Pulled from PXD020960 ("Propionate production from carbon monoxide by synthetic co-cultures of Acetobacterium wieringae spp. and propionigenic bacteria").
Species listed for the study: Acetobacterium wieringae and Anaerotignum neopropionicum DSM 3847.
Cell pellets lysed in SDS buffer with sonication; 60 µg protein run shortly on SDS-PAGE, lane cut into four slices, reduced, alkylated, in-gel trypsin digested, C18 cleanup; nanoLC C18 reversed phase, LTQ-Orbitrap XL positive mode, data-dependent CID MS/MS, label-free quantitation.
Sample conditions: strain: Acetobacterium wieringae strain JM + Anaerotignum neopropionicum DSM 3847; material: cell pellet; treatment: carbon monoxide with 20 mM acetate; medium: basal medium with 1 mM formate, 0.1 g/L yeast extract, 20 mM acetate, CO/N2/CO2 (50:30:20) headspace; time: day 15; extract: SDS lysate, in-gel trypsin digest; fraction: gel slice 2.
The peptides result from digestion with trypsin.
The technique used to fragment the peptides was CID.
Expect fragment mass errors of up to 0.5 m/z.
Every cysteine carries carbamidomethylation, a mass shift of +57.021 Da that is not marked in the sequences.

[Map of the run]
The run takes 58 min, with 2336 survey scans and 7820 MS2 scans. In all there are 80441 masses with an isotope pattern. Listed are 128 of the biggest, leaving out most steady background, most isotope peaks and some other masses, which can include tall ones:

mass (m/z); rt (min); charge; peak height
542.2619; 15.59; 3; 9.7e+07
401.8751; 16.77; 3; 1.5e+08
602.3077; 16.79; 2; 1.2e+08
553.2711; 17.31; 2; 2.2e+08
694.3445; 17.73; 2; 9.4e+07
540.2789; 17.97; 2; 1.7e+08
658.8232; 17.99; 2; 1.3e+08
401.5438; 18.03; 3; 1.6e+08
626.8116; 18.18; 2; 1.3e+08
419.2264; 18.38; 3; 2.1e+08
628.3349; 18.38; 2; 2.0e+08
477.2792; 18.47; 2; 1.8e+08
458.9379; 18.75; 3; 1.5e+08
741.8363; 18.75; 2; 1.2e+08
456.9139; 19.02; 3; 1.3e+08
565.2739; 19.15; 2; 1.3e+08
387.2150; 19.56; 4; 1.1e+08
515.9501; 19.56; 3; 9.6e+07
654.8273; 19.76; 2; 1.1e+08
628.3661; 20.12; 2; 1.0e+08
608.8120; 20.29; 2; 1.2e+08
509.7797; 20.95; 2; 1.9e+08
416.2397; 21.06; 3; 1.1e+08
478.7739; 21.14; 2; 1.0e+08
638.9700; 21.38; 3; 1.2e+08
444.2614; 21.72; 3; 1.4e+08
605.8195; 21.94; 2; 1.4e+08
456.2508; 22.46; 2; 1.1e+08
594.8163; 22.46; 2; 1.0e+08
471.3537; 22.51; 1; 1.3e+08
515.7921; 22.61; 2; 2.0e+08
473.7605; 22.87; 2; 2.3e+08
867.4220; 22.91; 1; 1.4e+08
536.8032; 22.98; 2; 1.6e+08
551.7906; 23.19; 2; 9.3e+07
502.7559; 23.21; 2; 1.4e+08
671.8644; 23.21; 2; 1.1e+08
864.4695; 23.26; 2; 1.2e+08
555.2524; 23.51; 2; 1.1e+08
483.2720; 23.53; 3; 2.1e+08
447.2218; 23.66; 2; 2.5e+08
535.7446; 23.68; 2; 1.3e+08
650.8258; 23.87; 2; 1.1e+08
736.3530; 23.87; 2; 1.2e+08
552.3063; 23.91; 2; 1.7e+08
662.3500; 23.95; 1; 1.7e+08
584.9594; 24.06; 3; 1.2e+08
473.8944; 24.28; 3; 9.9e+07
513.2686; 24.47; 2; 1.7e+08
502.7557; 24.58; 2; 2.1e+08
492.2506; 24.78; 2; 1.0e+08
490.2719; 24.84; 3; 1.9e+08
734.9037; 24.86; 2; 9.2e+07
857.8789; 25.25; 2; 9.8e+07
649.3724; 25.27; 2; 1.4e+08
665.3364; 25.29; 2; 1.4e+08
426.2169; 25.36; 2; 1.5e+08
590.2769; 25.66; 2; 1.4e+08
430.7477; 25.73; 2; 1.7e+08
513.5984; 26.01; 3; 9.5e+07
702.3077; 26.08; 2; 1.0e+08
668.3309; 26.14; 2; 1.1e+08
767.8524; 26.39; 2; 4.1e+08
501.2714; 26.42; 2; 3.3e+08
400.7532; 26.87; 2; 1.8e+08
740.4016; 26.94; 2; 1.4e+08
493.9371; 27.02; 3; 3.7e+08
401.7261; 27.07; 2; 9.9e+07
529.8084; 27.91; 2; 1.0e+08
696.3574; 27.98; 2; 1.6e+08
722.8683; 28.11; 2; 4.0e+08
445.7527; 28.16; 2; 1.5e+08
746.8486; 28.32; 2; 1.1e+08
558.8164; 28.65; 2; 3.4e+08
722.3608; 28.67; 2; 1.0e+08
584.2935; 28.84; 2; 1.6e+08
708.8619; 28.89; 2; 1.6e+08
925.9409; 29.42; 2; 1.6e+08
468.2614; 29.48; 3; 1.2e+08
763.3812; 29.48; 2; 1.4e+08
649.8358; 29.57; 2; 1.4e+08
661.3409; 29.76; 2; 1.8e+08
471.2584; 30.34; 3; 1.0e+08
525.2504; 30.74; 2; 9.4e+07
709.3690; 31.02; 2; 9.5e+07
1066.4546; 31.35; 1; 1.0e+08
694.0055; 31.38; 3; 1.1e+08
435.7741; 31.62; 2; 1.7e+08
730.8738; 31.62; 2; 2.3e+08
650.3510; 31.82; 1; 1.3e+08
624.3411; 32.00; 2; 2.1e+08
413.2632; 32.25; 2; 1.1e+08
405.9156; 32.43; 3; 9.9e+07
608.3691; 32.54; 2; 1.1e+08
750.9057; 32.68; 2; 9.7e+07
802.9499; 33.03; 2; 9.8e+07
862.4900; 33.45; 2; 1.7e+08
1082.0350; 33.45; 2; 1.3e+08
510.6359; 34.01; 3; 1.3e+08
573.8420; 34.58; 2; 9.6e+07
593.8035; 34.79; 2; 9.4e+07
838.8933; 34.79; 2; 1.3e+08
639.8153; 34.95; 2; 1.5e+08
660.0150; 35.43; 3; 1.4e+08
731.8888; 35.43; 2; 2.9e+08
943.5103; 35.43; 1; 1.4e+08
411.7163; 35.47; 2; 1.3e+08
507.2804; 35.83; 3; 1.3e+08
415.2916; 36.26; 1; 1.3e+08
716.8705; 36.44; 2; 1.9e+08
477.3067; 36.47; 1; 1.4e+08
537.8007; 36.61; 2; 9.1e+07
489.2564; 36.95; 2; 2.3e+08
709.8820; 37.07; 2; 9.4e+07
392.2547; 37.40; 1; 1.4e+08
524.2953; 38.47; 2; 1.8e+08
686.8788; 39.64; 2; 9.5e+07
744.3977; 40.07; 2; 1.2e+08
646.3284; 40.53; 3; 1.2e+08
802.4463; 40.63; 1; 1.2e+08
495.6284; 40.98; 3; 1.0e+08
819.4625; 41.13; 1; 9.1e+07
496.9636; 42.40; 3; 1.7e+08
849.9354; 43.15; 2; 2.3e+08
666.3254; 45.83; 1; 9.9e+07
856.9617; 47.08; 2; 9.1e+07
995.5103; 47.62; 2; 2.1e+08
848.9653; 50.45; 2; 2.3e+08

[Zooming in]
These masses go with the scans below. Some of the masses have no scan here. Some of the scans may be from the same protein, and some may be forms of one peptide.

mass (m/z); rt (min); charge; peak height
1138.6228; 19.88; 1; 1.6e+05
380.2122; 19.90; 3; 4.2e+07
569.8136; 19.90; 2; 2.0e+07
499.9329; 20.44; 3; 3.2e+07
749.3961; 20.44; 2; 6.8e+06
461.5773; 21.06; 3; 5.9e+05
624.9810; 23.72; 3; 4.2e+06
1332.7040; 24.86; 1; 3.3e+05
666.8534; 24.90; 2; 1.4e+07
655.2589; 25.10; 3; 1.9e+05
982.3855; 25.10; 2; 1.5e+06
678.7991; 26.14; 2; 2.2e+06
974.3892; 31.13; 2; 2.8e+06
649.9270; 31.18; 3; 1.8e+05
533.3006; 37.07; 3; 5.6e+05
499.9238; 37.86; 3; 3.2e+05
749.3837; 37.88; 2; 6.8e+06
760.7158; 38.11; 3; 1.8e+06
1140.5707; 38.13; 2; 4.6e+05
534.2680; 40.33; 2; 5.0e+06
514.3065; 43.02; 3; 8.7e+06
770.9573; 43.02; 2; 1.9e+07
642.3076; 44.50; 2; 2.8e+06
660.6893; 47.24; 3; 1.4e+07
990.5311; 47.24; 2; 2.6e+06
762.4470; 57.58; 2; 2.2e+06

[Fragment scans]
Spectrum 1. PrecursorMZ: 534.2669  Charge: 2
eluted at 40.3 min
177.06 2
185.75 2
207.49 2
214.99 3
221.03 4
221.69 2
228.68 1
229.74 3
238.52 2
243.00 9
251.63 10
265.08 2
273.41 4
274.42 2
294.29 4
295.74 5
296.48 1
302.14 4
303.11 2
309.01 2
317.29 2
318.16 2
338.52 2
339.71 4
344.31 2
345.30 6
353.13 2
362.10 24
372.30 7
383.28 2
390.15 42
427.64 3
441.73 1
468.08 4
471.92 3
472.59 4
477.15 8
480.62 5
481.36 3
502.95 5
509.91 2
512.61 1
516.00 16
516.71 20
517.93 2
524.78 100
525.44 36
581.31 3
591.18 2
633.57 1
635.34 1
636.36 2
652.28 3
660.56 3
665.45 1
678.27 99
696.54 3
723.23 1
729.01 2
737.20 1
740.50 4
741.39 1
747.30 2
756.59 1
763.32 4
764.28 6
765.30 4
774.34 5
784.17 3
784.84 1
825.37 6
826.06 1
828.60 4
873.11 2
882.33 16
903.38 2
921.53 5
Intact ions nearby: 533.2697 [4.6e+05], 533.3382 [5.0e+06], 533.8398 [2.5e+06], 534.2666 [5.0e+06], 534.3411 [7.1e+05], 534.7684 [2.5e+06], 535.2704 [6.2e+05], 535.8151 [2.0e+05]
Peptide call: GGAGFPTWFK
Confidence in the match: 99%
Other contenders: none in contention
Source protein: NADH-quinone oxidoreductase subunit NuoF (FXB42_01830, A0A5D0WX77, Acetobacterium wieringae)
Fragment matches:
214.99 → a4
243.00 → b4
294.29 → y2
362.10 → a5
390.15 → b5
524.78 → prec-H2O²⁺
581.31 → y4
678.27 → y5
774.34 → b8
825.37 → y6
882.33 → y7
921.53 → b9

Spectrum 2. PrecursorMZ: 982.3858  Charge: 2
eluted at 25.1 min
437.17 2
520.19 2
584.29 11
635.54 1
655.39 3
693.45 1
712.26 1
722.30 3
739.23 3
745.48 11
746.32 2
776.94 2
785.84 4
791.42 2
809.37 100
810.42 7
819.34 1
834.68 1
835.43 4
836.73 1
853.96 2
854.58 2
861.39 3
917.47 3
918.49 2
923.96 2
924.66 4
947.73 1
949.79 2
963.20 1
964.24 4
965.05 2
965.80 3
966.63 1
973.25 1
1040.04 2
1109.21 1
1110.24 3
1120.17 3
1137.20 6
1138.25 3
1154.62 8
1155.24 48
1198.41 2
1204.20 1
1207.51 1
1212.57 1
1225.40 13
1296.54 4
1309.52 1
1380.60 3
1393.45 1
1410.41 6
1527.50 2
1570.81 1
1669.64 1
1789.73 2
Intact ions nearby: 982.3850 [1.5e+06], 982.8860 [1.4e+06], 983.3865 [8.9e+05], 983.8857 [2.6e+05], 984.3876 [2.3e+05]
Peptide call: YMVCNADEGDPGAFM(+15.99)DR
Confidence in the match: 99%
Other contenders: none in contention
Source protein: NADH-quinone oxidoreductase subunit NuoF (FXB42_01830, A0A5D0WX77, Acetobacterium wieringae)
Fragment matches:
437.17 → y3
584.29 → y4
655.39 → y5
722.30 → b6-NH3
739.23 → b6
785.84 → y14²⁺
791.42 → y7-H2O
809.37 → y7
810.42 → y7 13C
835.43 → y15²⁺
1155.24 → b10
1225.40 → y11
1296.54 → y12
1309.52 → b12
1380.60 → b13
1410.41 → y13
1789.73 → b16

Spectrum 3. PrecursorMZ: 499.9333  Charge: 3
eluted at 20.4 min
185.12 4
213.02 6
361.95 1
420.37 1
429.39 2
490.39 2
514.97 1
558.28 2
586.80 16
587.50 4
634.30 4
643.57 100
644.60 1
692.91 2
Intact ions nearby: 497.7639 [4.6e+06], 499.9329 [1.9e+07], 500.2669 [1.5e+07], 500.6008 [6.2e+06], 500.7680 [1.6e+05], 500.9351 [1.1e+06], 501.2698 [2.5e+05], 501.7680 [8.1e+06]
Peptide call: IVIGSGSCGIAAGAHK
Confidence in the match: 90%
Other contenders: none in contention
Source protein: NADH-quinone oxidoreductase subunit NuoF (FXB42_01830, A0A5D0WX77, Acetobacterium wieringae)
Fragment matches:
185.12 → a2
213.02 → b2
429.39 → y14³⁺
558.28 → y12²⁺
586.80 → y13²⁺
634.30 → y14-H2O²⁺
643.57 → y14²⁺

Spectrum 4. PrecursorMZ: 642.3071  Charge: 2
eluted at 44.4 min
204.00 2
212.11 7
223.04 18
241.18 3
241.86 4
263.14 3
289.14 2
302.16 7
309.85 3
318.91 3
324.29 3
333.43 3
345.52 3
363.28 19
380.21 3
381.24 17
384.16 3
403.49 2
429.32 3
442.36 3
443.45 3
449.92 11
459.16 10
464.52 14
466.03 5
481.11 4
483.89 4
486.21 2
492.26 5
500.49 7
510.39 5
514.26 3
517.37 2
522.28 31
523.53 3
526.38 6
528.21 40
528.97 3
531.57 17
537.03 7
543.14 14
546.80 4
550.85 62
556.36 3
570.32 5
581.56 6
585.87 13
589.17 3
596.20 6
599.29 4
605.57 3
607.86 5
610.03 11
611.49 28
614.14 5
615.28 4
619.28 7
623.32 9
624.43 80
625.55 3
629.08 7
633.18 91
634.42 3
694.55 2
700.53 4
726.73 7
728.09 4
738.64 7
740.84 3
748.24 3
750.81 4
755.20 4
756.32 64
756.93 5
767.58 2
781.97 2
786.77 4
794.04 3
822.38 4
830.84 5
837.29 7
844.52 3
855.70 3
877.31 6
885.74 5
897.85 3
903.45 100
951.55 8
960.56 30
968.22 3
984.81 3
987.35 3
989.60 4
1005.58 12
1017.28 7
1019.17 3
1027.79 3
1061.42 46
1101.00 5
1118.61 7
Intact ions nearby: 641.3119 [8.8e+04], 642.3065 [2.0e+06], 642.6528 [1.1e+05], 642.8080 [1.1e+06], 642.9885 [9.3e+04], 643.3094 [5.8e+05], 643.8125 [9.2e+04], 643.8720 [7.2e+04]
Peptide call: GYLGHDIFGTGF
Confidence in the match: 98%
Other contenders: none in contention
Source protein: NADH-quinone oxidoreductase subunit NuoF (FXB42_01830, A0A5D0WX77, Acetobacterium wieringae)
Fragment matches:
223.04 → y2
381.24 → y4
528.21 → y5 or b5
623.32 → y6-H2O
633.18 → prec-H2O²⁺
756.32 → y7
903.45 → b8
960.56 → b9
1061.42 → b10
1118.61 → b11

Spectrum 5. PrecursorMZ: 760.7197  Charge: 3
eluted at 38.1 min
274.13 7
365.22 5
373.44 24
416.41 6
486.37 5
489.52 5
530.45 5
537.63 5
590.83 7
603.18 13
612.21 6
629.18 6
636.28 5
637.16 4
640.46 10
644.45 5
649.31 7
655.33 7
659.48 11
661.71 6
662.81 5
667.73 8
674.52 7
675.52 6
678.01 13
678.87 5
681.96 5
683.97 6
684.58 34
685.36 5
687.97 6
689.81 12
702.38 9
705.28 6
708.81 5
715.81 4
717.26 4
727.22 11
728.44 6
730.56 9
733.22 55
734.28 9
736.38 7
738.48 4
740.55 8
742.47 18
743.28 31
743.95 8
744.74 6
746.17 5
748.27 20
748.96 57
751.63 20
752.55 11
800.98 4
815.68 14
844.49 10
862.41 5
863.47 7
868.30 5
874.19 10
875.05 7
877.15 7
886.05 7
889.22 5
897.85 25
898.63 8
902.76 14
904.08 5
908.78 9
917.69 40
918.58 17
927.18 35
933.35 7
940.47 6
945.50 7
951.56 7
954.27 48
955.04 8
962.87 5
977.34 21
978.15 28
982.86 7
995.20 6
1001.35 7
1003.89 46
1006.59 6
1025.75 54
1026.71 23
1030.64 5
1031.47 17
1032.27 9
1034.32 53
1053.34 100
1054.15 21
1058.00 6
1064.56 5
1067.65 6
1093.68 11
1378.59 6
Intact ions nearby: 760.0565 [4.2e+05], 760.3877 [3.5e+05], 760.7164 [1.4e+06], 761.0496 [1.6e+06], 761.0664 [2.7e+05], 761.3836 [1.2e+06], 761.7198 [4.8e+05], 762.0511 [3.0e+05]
Peptide call: GIGM(+15.99)EVSTAASCVVSGSNAIVVR
Confidence in the match: 90%
Other contenders: none in contention
Source protein: Acetyl-CoA decarbonylase/synthase complex subunit delta (FXB42_03300, A0A5D0WUQ1, Acetobacterium wieringae)
Fragment matches:
373.44 → y3
640.46 → b13²⁺
674.52 → y13²⁺
689.81 → b14²⁺
733.22 → b15²⁺
815.68 → y8
844.49 → b9-H2O
902.76 → y9
1003.89 → b21²⁺
1053.34 → b22²⁺

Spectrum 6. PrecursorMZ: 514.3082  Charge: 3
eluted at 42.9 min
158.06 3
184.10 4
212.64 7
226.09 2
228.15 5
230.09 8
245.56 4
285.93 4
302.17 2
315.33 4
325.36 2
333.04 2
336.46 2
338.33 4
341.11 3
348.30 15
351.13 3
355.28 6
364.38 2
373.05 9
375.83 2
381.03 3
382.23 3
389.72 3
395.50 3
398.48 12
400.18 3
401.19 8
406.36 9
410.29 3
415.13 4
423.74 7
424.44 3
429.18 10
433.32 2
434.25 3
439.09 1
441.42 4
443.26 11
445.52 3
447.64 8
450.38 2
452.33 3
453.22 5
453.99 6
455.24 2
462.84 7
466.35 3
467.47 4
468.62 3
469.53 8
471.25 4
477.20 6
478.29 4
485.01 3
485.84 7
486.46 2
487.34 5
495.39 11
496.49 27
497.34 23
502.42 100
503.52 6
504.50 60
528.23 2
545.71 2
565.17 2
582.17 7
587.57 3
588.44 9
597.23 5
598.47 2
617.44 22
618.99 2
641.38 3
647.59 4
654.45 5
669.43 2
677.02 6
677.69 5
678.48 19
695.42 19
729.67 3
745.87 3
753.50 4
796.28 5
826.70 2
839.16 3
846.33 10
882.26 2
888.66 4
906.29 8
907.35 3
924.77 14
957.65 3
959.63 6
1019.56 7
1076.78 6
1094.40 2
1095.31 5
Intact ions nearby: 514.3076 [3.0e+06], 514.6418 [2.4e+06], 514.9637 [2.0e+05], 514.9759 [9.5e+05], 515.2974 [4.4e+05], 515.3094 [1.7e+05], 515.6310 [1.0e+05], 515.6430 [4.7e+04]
Peptide call: QLNILLTQLGVNSK
Confidence in the match: 99%
Other contenders: none in contention
Source protein: Acetyl-CoA decarbonylase/synthase complex subunit delta (FXB42_03300, A0A5D0WUQ1, Acetobacterium wieringae)
Fragment matches:
338.33 → b3-H2O
348.30 → y3
469.53 → b4
504.50 → y5
588.44 → b11-H2O²⁺
617.44 → y6
678.48 → b6-NH3
695.42 → b6
846.33 → y8
924.77 → b8
959.63 → y9

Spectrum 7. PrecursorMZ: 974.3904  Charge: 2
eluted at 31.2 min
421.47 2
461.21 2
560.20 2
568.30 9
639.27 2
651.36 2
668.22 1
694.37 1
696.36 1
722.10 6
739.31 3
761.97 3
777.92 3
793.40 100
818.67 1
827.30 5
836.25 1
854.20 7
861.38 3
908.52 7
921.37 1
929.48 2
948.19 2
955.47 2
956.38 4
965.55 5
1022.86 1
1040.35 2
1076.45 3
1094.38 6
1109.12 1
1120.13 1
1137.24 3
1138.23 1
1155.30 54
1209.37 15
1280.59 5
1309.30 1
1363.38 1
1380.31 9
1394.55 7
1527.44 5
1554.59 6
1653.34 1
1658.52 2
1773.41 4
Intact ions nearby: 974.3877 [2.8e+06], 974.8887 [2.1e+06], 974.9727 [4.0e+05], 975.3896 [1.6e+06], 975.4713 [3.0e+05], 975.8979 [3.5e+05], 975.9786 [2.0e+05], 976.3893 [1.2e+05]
Relative to scan 2, the neutral mass is about 15.99 Da lighter. Recurring here: scan 2's b6, b10 and b13. Moved by the same mass: scan 2's b16 to 1773.41, y4 to 568.30, y5 to 639.27, y7 to 793.40, y11 to 1209.37.
Peptide call: YMVCNADEGDPGAFMDR
Confidence in the match: 99%
Other contenders: none in contention
Source protein: NADH-quinone oxidoreductase subunit NuoF (FXB42_01830, A0A5D0WX77, Acetobacterium wieringae)
Fragment matches:
568.30 → y4
639.27 → y5
668.22 → b5
696.36 → y6
722.10 → b6-NH3
739.31 → b6
777.92 → y14²⁺
793.40 → y7
827.30 → y15²⁺
836.25 → b7-H2O
854.20 → b7
908.52 → y8
1040.35 → b9
1076.45 → y10-H2O
1094.38 → y10
1137.24 → b10-H2O
1155.30 → b10
1209.37 → y11
1280.59 → y12
1380.31 → b13
1394.55 → y13
1527.44 → b14
1554.59 → y14
1658.52 → b15
1773.41 → b16

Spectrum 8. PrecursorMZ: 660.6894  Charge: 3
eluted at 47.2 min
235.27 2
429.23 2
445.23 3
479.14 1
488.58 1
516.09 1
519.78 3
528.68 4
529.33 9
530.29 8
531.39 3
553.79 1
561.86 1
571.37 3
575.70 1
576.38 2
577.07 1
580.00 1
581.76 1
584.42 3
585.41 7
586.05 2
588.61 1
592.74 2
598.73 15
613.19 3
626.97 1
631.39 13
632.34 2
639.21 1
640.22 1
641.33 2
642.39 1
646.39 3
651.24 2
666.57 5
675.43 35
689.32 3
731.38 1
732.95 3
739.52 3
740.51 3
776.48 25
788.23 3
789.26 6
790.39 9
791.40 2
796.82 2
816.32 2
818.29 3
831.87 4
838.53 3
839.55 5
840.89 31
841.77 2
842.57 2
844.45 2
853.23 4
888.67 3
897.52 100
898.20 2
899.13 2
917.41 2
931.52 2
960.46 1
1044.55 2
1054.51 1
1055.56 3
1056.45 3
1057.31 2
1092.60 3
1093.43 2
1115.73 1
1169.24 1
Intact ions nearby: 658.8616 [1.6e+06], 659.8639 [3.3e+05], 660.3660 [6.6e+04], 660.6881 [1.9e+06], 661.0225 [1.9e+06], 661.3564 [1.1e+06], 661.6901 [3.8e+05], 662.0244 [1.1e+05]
Peptide call: SVLESDPHALIEGMLIGAK
Confidence in the match: 99%
Other contenders: none in contention
Source protein: NADH-quinone oxidoreductase subunit NuoF (FXB42_01830, A0A5D0WX77, Acetobacterium wieringae)
Fragment matches:
429.23 → b4
598.73 → y17³⁺
613.19 → b6-H2O
631.39 → b6
646.39 → b12²⁺
675.43 → y13²⁺
689.32 → y7
732.95 → y14²⁺
740.51 → b14²⁺
776.48 → y15²⁺
796.82 → b15²⁺
840.89 → y16²⁺
897.52 → y17²⁺
917.41 → b18²⁺
1044.55 → y10

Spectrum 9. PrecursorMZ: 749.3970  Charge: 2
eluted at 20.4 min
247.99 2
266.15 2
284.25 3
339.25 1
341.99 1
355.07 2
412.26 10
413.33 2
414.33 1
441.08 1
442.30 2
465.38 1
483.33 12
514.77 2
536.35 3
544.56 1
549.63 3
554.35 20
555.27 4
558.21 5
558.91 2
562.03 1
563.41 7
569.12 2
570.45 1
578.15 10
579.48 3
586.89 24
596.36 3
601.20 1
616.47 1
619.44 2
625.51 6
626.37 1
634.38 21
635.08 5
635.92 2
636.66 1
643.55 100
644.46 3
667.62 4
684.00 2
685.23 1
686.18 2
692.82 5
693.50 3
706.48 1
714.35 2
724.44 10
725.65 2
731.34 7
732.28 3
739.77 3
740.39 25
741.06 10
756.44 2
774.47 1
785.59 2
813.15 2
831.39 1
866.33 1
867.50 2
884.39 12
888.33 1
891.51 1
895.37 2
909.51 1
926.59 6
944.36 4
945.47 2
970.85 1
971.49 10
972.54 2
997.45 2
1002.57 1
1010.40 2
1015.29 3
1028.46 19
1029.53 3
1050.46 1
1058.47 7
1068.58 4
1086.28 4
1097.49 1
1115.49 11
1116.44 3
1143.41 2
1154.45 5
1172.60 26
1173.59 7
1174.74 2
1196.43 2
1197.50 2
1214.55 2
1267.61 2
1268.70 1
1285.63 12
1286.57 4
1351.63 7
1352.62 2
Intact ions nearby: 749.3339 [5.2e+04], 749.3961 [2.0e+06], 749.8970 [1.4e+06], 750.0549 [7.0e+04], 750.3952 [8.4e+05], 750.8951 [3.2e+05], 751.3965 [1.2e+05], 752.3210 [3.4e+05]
Peptide call: IVIGSGSCGIAAGAHK
Confidence in the match: 99%
Other contenders: none in contention
Source protein: NADH-quinone oxidoreductase subunit NuoF (FXB42_01830, A0A5D0WX77, Acetobacterium wieringae)
Fragment matches:
284.25 → y2
412.26 → y4
413.33 → y4 13C
442.30 → a5
483.33 → y5
514.77 → y11²⁺
536.35 → y6-H2O
554.35 → y6
555.27 → y6 13C
586.89 → y13²⁺
596.36 → b7-H2O
634.38 → y14-H2O²⁺
643.55 → y14²⁺
724.44 → y8
740.39 → prec-H2O²⁺
867.50 → y9-NH3
884.39 → y9
926.59 → b10-H2O
944.36 → b10
945.47 → b10 13C
971.49 → y10
972.54 → y10 13C
997.45 → b11-H2O
1028.46 → y11
1029.53 → y11 13C
1068.58 → b12-H2O
1115.49 → y12
1116.44 → y12 13C
1172.60 → y13
1173.59 → y13 13C
1214.55 → b14
1285.63 → y14
1286.57 → y14 13C
1351.63 → b15
1352.62 → b15 13C

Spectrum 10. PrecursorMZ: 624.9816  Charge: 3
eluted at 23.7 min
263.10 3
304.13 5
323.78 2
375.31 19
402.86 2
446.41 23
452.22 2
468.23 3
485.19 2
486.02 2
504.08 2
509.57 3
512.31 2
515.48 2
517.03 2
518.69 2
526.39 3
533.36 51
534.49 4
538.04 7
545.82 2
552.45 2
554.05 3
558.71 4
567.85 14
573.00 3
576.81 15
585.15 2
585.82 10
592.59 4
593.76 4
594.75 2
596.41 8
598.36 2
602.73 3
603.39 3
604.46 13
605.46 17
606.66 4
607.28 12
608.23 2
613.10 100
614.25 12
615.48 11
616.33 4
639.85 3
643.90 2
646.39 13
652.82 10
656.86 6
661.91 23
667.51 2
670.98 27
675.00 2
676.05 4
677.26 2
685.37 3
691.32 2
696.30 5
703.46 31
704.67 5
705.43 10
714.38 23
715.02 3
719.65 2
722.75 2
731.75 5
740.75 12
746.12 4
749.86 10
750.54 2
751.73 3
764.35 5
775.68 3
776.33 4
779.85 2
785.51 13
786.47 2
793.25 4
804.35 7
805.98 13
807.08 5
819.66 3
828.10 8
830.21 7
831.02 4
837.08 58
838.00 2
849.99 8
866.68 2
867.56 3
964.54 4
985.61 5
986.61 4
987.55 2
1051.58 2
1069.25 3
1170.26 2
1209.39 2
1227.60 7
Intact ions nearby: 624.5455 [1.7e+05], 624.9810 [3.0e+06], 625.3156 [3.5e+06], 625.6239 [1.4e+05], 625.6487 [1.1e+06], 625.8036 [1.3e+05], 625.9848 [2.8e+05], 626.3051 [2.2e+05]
Peptide call: TVSIDHVDTTTGISAAER
Confidence in the match: 99%
Other contenders: none in contention
Source protein: Riboflavin biosynthesis protein RibBA (ribBA, A0A136WC18, Anaerotignum neopropionicum)
Fragment matches:
375.31 → y3
446.41 → y4
533.36 → y5
534.49 → y5 13C
576.81 → b11-H2O²⁺
585.82 → b11²⁺
605.46 → b12-H2O²⁺
646.39 → y6
661.91 → b13-H2O²⁺
670.98 → b13²⁺
703.46 → y7
705.43 → b14-H2O²⁺
714.38 → b14²⁺
749.86 → b15²⁺
785.51 → b16²⁺
828.10 → y16-H2O²⁺
837.08 → y16²⁺
849.99 → b17²⁺
867.56 → b8
1227.60 → b12

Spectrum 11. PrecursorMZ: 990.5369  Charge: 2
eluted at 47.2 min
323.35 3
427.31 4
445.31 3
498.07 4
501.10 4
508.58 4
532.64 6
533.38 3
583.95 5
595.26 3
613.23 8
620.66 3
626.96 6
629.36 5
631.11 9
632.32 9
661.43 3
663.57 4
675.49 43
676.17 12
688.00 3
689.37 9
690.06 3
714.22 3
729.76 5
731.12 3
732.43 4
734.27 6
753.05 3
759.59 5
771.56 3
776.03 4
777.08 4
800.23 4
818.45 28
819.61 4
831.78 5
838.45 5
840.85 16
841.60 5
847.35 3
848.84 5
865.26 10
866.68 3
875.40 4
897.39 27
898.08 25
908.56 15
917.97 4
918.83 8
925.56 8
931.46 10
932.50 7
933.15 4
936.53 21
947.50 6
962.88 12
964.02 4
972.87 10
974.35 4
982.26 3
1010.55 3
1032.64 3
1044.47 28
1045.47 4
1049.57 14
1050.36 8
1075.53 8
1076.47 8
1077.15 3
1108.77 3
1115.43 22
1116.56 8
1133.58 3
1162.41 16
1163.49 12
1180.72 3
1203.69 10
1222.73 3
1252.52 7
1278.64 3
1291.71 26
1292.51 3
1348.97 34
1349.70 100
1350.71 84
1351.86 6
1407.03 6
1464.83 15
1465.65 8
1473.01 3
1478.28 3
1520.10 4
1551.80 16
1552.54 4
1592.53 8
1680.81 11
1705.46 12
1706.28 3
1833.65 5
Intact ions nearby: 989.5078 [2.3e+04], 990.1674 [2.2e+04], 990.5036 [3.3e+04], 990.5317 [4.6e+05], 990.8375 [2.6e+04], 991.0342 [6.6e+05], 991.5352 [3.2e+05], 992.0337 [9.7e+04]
The same neutral mass as scan 8, at another charge and at about the same time. Recurring here: scan 8's b6, y7, y10, y13²⁺, y16²⁺ and y17²⁺.
Peptide call: SVLESDPHALIEGMLIGAK
Confidence in the match: 90%
Other contenders: none in contention
Source protein: NADH-quinone oxidoreductase subunit NuoF (FXB42_01830, A0A5D0WX77, Acetobacterium wieringae)
Fragment matches:
498.07 → b5-H2O
613.23 → b6-H2O
626.96 → y12²⁺
631.11 → b6
632.32 → y6
675.49 → y13²⁺
689.37 → y7
818.45 → y8
819.61 → y8 13C
840.85 → y16²⁺
847.35 → b8-H2O
865.26 → b8
897.39 → y17²⁺
908.56 → b18-H2O²⁺ or a9
931.46 → y9
932.50 → y9 13C
936.53 → b9
1044.47 → y10
1045.47 → y10 13C
1049.57 → b10
1115.43 → y11
1116.56 → y11 13C
1162.41 → b11
1163.49 → b11 13C
1291.71 → b12
1292.51 → b12 13C
1349.70 → y13
1350.71 → y13 13C
1464.83 → y14
1465.65 → y14 13C
1551.80 → y15
1680.81 → y16

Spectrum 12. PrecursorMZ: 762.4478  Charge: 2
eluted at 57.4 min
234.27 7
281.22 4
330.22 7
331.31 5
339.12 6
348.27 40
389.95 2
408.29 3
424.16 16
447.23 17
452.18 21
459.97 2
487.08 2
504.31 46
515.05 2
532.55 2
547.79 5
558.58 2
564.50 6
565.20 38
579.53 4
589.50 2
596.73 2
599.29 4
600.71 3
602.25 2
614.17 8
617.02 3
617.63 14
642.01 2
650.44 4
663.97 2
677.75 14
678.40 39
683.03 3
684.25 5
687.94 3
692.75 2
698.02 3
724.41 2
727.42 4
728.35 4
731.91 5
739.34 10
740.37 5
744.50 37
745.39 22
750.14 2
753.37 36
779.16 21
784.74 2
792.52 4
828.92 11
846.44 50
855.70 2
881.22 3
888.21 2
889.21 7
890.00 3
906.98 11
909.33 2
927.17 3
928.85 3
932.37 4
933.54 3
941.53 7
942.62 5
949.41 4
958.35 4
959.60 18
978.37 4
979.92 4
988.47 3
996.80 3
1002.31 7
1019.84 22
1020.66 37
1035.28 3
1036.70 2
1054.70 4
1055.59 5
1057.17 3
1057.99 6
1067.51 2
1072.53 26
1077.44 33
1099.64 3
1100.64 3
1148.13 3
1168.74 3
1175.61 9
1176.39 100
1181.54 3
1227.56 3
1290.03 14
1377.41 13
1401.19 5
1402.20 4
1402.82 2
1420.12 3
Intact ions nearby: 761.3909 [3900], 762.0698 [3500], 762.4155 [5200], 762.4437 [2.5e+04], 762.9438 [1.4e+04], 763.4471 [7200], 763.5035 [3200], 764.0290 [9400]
Compared with scan 6, the neutral mass is about 17.02 Da lighter. Shared peaks include that scan's y3, y5, y6, y8 and y9. Shifted by that mass: that scan's b4 to 452.18, b6 to 678.40.
Peptide call: (-17.03)-QLNILLTQLGVNSK
Confidence in the match: 99%
Other contenders: none in contention
Source protein: Acetyl-CoA decarbonylase/synthase complex subunit delta (FXB42_03300, A0A5D0WUQ1, Acetobacterium wieringae)
Fragment matches:
234.27 → y2
330.22 → y3-H2O
339.12 → b3
348.27 → y3
424.16 → a4 or y8²⁺
447.23 → y4
452.18 → b4
504.31 → y5
565.20 → b5
599.29 → y6-H2O
617.63 → y6
678.40 → b6
727.42 → y7-H2O
753.37 → prec-H2O²⁺
779.16 → b7
846.44 → y8
941.53 → y9-H2O
959.60 → y9
1020.66 → b9
1055.59 → y10-NH3
1072.53 → y10
1077.44 → b10
1168.74 → y11-NH3
1176.39 → b11

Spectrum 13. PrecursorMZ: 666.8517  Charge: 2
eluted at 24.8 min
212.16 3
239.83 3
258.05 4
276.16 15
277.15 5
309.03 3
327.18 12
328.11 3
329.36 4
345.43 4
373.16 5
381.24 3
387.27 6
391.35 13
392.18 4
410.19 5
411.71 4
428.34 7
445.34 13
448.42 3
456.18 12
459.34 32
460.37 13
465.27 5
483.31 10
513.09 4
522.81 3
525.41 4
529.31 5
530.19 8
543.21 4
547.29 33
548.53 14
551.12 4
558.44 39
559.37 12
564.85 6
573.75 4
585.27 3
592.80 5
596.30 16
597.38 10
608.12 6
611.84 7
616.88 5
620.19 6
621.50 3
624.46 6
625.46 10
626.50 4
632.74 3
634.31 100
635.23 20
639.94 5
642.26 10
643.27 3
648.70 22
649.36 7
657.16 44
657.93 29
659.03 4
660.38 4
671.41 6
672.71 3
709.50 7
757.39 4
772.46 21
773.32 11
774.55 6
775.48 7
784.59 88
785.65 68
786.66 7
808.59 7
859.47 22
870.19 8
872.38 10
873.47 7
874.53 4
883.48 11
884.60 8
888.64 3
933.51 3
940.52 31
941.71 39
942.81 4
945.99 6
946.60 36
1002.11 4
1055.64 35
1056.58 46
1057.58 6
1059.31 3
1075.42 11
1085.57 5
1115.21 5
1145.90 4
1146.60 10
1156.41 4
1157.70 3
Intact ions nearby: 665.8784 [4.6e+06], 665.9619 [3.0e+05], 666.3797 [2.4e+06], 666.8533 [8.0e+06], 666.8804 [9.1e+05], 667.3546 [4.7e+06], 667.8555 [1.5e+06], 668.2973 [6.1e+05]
Peptide call: VSAESSVDINLAK
Confidence in the match: 99%
Other contenders: none in contention
Source protein: Acetyl-CoA decarbonylase/synthase complex subunit delta (FXB42_03300, A0A5D0WUQ1, Acetobacterium wieringae)
Fragment matches:
387.27 → b4
428.34 → y4-NH3
445.34 → y4
456.18 → b5-H2O
543.21 → b6-H2O
558.44 → y5
559.37 → y5 13C
660.38 → b7
757.39 → b8-H2O
772.46 → y7
773.32 → y7 13C
775.48 → b8
859.47 → y8
946.60 → y9
1146.60 → y11

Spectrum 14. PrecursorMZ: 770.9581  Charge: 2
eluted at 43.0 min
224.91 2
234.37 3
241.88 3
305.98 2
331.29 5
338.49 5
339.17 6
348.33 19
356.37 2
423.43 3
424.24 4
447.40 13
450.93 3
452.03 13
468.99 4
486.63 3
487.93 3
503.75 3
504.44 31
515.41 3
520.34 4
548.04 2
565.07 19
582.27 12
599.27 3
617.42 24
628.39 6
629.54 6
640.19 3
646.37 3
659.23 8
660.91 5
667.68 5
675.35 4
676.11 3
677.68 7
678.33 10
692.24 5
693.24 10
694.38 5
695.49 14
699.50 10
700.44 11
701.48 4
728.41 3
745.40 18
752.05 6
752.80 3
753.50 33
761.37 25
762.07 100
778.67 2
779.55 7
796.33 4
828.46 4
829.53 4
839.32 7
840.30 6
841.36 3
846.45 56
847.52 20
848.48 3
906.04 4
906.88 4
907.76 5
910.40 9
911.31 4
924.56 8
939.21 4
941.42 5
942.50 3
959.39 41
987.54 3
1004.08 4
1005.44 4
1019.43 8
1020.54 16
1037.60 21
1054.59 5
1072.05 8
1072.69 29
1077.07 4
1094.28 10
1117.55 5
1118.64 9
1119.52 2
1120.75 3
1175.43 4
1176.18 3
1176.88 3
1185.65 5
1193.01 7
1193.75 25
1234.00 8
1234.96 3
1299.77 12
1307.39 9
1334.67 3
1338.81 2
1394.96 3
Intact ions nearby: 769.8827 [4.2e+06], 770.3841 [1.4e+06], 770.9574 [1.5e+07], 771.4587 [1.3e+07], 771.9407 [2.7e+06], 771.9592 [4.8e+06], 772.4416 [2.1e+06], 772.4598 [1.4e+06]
The same neutral mass as scan 6, in a different charge state and at about the same time. Shared peaks include that scan's b6, b8, y3, y5, y6, y8 and y9.
Peptide call: QLNILLTQLGVNSK
Confidence in the match: 99%
Other contenders: none in contention
Source protein: Acetyl-CoA decarbonylase/synthase complex subunit delta (FXB42_03300, A0A5D0WUQ1, Acetobacterium wieringae)
Fragment matches:
339.17 → b3-NH3
348.33 → y3
447.40 → y4
504.44 → y5
582.27 → b5
617.42 → y6
678.33 → b6-NH3
695.49 → b6
728.41 → y7-NH3
745.40 → y7
762.07 → prec-H2O²⁺
779.55 → b7-NH3
828.46 → y8-H2O
846.45 → y8
847.52 → y8 13C
924.56 → b8
959.39 → y9
1020.54 → b9-NH3
1037.60 → b9
1054.59 → y10-H2O
1072.69 → y10
1185.65 → y11
1193.75 → b11
1299.77 → y12

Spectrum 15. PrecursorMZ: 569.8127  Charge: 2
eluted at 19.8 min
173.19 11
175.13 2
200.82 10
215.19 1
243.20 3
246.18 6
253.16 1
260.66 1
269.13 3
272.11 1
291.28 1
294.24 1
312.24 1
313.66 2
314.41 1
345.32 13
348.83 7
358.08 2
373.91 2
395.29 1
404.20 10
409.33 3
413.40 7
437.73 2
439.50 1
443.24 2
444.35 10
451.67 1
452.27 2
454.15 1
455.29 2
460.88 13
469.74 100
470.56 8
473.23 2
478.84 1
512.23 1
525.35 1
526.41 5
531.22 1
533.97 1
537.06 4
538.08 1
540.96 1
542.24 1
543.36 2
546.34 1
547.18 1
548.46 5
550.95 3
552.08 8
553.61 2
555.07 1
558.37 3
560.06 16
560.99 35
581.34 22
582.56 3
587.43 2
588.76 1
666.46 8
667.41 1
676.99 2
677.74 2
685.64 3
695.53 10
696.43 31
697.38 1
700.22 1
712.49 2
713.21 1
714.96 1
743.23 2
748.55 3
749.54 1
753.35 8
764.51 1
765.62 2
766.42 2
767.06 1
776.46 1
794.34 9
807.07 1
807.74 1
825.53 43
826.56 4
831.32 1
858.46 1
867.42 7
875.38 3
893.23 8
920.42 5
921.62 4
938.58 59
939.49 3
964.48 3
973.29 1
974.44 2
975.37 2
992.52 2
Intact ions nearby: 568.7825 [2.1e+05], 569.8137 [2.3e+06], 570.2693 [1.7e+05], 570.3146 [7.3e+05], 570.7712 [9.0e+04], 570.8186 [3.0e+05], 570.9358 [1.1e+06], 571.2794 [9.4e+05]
Peptide call: SIIEDHVVAR
Confidence in the match: 99%
Other contenders: none in contention
Source protein: NADH-quinone oxidoreductase subunit NuoF (FXB42_01830, A0A5D0WX77, Acetobacterium wieringae)
Fragment matches:
173.19 → a2
246.18 → y2
345.32 → y3
404.20 → y7-H2O²⁺
413.40 → y7²⁺
443.24 → b4
444.35 → y4
460.88 → y8-H2O²⁺
469.74 → y8²⁺
526.41 → y9²⁺
558.37 → b5
560.99 → prec-H2O²⁺
581.34 → y5
695.53 → b6
696.43 → y6
697.38 → y6 13C
794.34 → b7
825.53 → y7
826.56 → y7 13C
875.38 → b8-H2O
920.42 → y8-H2O
938.58 → y8
939.49 → y8 13C
964.48 → b9

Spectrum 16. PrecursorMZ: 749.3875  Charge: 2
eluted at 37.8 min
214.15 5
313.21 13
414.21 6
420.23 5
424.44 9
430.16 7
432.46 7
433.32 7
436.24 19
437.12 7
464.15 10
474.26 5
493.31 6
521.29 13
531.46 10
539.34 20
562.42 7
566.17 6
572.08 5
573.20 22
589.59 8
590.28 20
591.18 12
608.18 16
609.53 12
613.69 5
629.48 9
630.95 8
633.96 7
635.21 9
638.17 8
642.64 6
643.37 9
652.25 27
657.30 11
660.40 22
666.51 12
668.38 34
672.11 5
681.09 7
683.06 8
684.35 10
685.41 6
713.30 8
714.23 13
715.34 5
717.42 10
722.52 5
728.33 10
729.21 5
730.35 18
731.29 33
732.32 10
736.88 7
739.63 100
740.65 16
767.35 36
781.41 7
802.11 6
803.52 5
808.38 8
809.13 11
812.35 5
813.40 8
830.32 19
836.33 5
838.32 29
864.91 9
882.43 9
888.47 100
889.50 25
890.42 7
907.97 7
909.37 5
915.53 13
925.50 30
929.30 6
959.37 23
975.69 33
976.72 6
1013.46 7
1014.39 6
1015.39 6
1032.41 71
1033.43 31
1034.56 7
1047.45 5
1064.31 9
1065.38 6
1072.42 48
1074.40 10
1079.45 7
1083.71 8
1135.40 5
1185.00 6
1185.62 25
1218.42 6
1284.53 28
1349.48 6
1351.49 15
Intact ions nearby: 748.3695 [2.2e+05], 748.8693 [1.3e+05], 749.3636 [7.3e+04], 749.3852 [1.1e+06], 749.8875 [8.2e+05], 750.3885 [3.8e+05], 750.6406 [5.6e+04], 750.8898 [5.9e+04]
Peptide call: NVVLFSAVEDNYK
Confidence in the match: 99%
Other contenders: none in contention
Source protein: Acetyl-CoA decarbonylase/synthase complex subunit delta (FXB42_03300, A0A5D0WUQ1, Acetobacterium wieringae)
Fragment matches:
214.15 → b2
313.21 → b3
539.34 → y4
573.20 → b5
660.40 → b6
668.38 → y5
713.30 → b7-H2O
714.23 → b7-NH3
715.34 → b7-NH3 13C
731.29 → b7
732.32 → b7 13C
767.35 → y6
812.35 → b8-H2O
813.40 → b8-NH3
830.32 → b8
838.32 → y7
925.50 → y8
959.37 → b9
1072.42 → y9
1074.40 → b10
1185.62 → y10
1284.53 → y11
1351.49 → b12

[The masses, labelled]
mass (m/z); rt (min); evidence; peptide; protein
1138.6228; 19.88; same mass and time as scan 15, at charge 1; SIIEDHVVAR; NADH-quinone oxidoreductase subunit NuoF (A0A5D0WX77)
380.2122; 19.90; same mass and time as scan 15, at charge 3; SIIEDHVVAR; NADH-quinone oxidoreductase subunit NuoF (A0A5D0WX77)
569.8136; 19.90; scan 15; SIIEDHVVAR; NADH-quinone oxidoreductase subunit NuoF (A0A5D0WX77)
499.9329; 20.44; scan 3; IVIGSGSCGIAAGAHK; NADH-quinone oxidoreductase subunit NuoF (A0A5D0WX77)
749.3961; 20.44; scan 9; IVIGSGSCGIAAGAHK; NADH-quinone oxidoreductase subunit NuoF (A0A5D0WX77)
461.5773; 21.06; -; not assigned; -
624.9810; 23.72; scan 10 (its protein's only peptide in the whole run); TVSIDHVDTTTGISAAER; ribBA (rests on one peptide)
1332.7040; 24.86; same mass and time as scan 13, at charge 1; VSAESSVDINLAK; Acetyl-CoA decarbonylase/synthase complex subunit delta (A0A5D0WUQ1)
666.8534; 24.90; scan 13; VSAESSVDINLAK; Acetyl-CoA decarbonylase/synthase complex subunit delta (A0A5D0WUQ1)
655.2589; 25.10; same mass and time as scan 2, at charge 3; YMVCNADEGDPGAFM(+15.99)DR; NADH-quinone oxidoreductase subunit NuoF (A0A5D0WX77)
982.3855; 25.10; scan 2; YMVCNADEGDPGAFM(+15.99)DR; NADH-quinone oxidoreductase subunit NuoF (A0A5D0WX77)
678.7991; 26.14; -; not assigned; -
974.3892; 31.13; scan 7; YMVCNADEGDPGAFMDR; NADH-quinone oxidoreductase subunit NuoF (A0A5D0WX77)
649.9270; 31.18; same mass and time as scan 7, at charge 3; YMVCNADEGDPGAFMDR; NADH-quinone oxidoreductase subunit NuoF (A0A5D0WX77)
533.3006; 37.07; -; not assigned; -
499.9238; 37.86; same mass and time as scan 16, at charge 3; NVVLFSAVEDNYK; Acetyl-CoA decarbonylase/synthase complex subunit delta (A0A5D0WUQ1)
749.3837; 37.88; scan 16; NVVLFSAVEDNYK; Acetyl-CoA decarbonylase/synthase complex subunit delta (A0A5D0WUQ1)
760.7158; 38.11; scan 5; GIGM(+15.99)EVSTAASCVVSGSNAIVVR; Acetyl-CoA decarbonylase/synthase complex subunit delta (A0A5D0WUQ1)
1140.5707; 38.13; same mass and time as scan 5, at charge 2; GIGM(+15.99)EVSTAASCVVSGSNAIVVR; Acetyl-CoA decarbonylase/synthase complex subunit delta (A0A5D0WUQ1)
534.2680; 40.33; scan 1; GGAGFPTWFK; NADH-quinone oxidoreductase subunit NuoF (A0A5D0WX77)
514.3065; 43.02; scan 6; QLNILLTQLGVNSK; Acetyl-CoA decarbonylase/synthase complex subunit delta (A0A5D0WUQ1)
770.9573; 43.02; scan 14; QLNILLTQLGVNSK; Acetyl-CoA decarbonylase/synthase complex subunit delta (A0A5D0WUQ1)
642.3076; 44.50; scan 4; GYLGHDIFGTGF; NADH-quinone oxidoreductase subunit NuoF (A0A5D0WX77)
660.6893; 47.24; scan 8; SVLESDPHALIEGMLIGAK; NADH-quinone oxidoreductase subunit NuoF (A0A5D0WX77)
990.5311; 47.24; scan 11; SVLESDPHALIEGMLIGAK; NADH-quinone oxidoreductase subunit NuoF (A0A5D0WX77)
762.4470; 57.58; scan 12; (-17.03)-QLNILLTQLGVNSK; Acetyl-CoA decarbonylase/synthase complex subunit delta (A0A5D0WUQ1)

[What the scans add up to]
- Scans 1, 2, 3, 4, 7, 8, 9, 11 and 15: 6 peptides of NADH-quinone oxidoreductase subunit NuoF (FXB42_01830, A0A5D0WX77, Acetobacterium wieringae). These scans cover residues 3-18, 73-82, 154-163, 176-211 and 244-255 of its 583 residues.
- Scans 5, 6, 12, 13, 14 and 16: 4 peptides of Acetyl-CoA decarbonylase/synthase complex subunit delta (FXB42_03300, A0A5D0WUQ1, Acetobacterium wieringae). These scans cover residues 148-160, 174-200 and 272-294 of its 311 residues.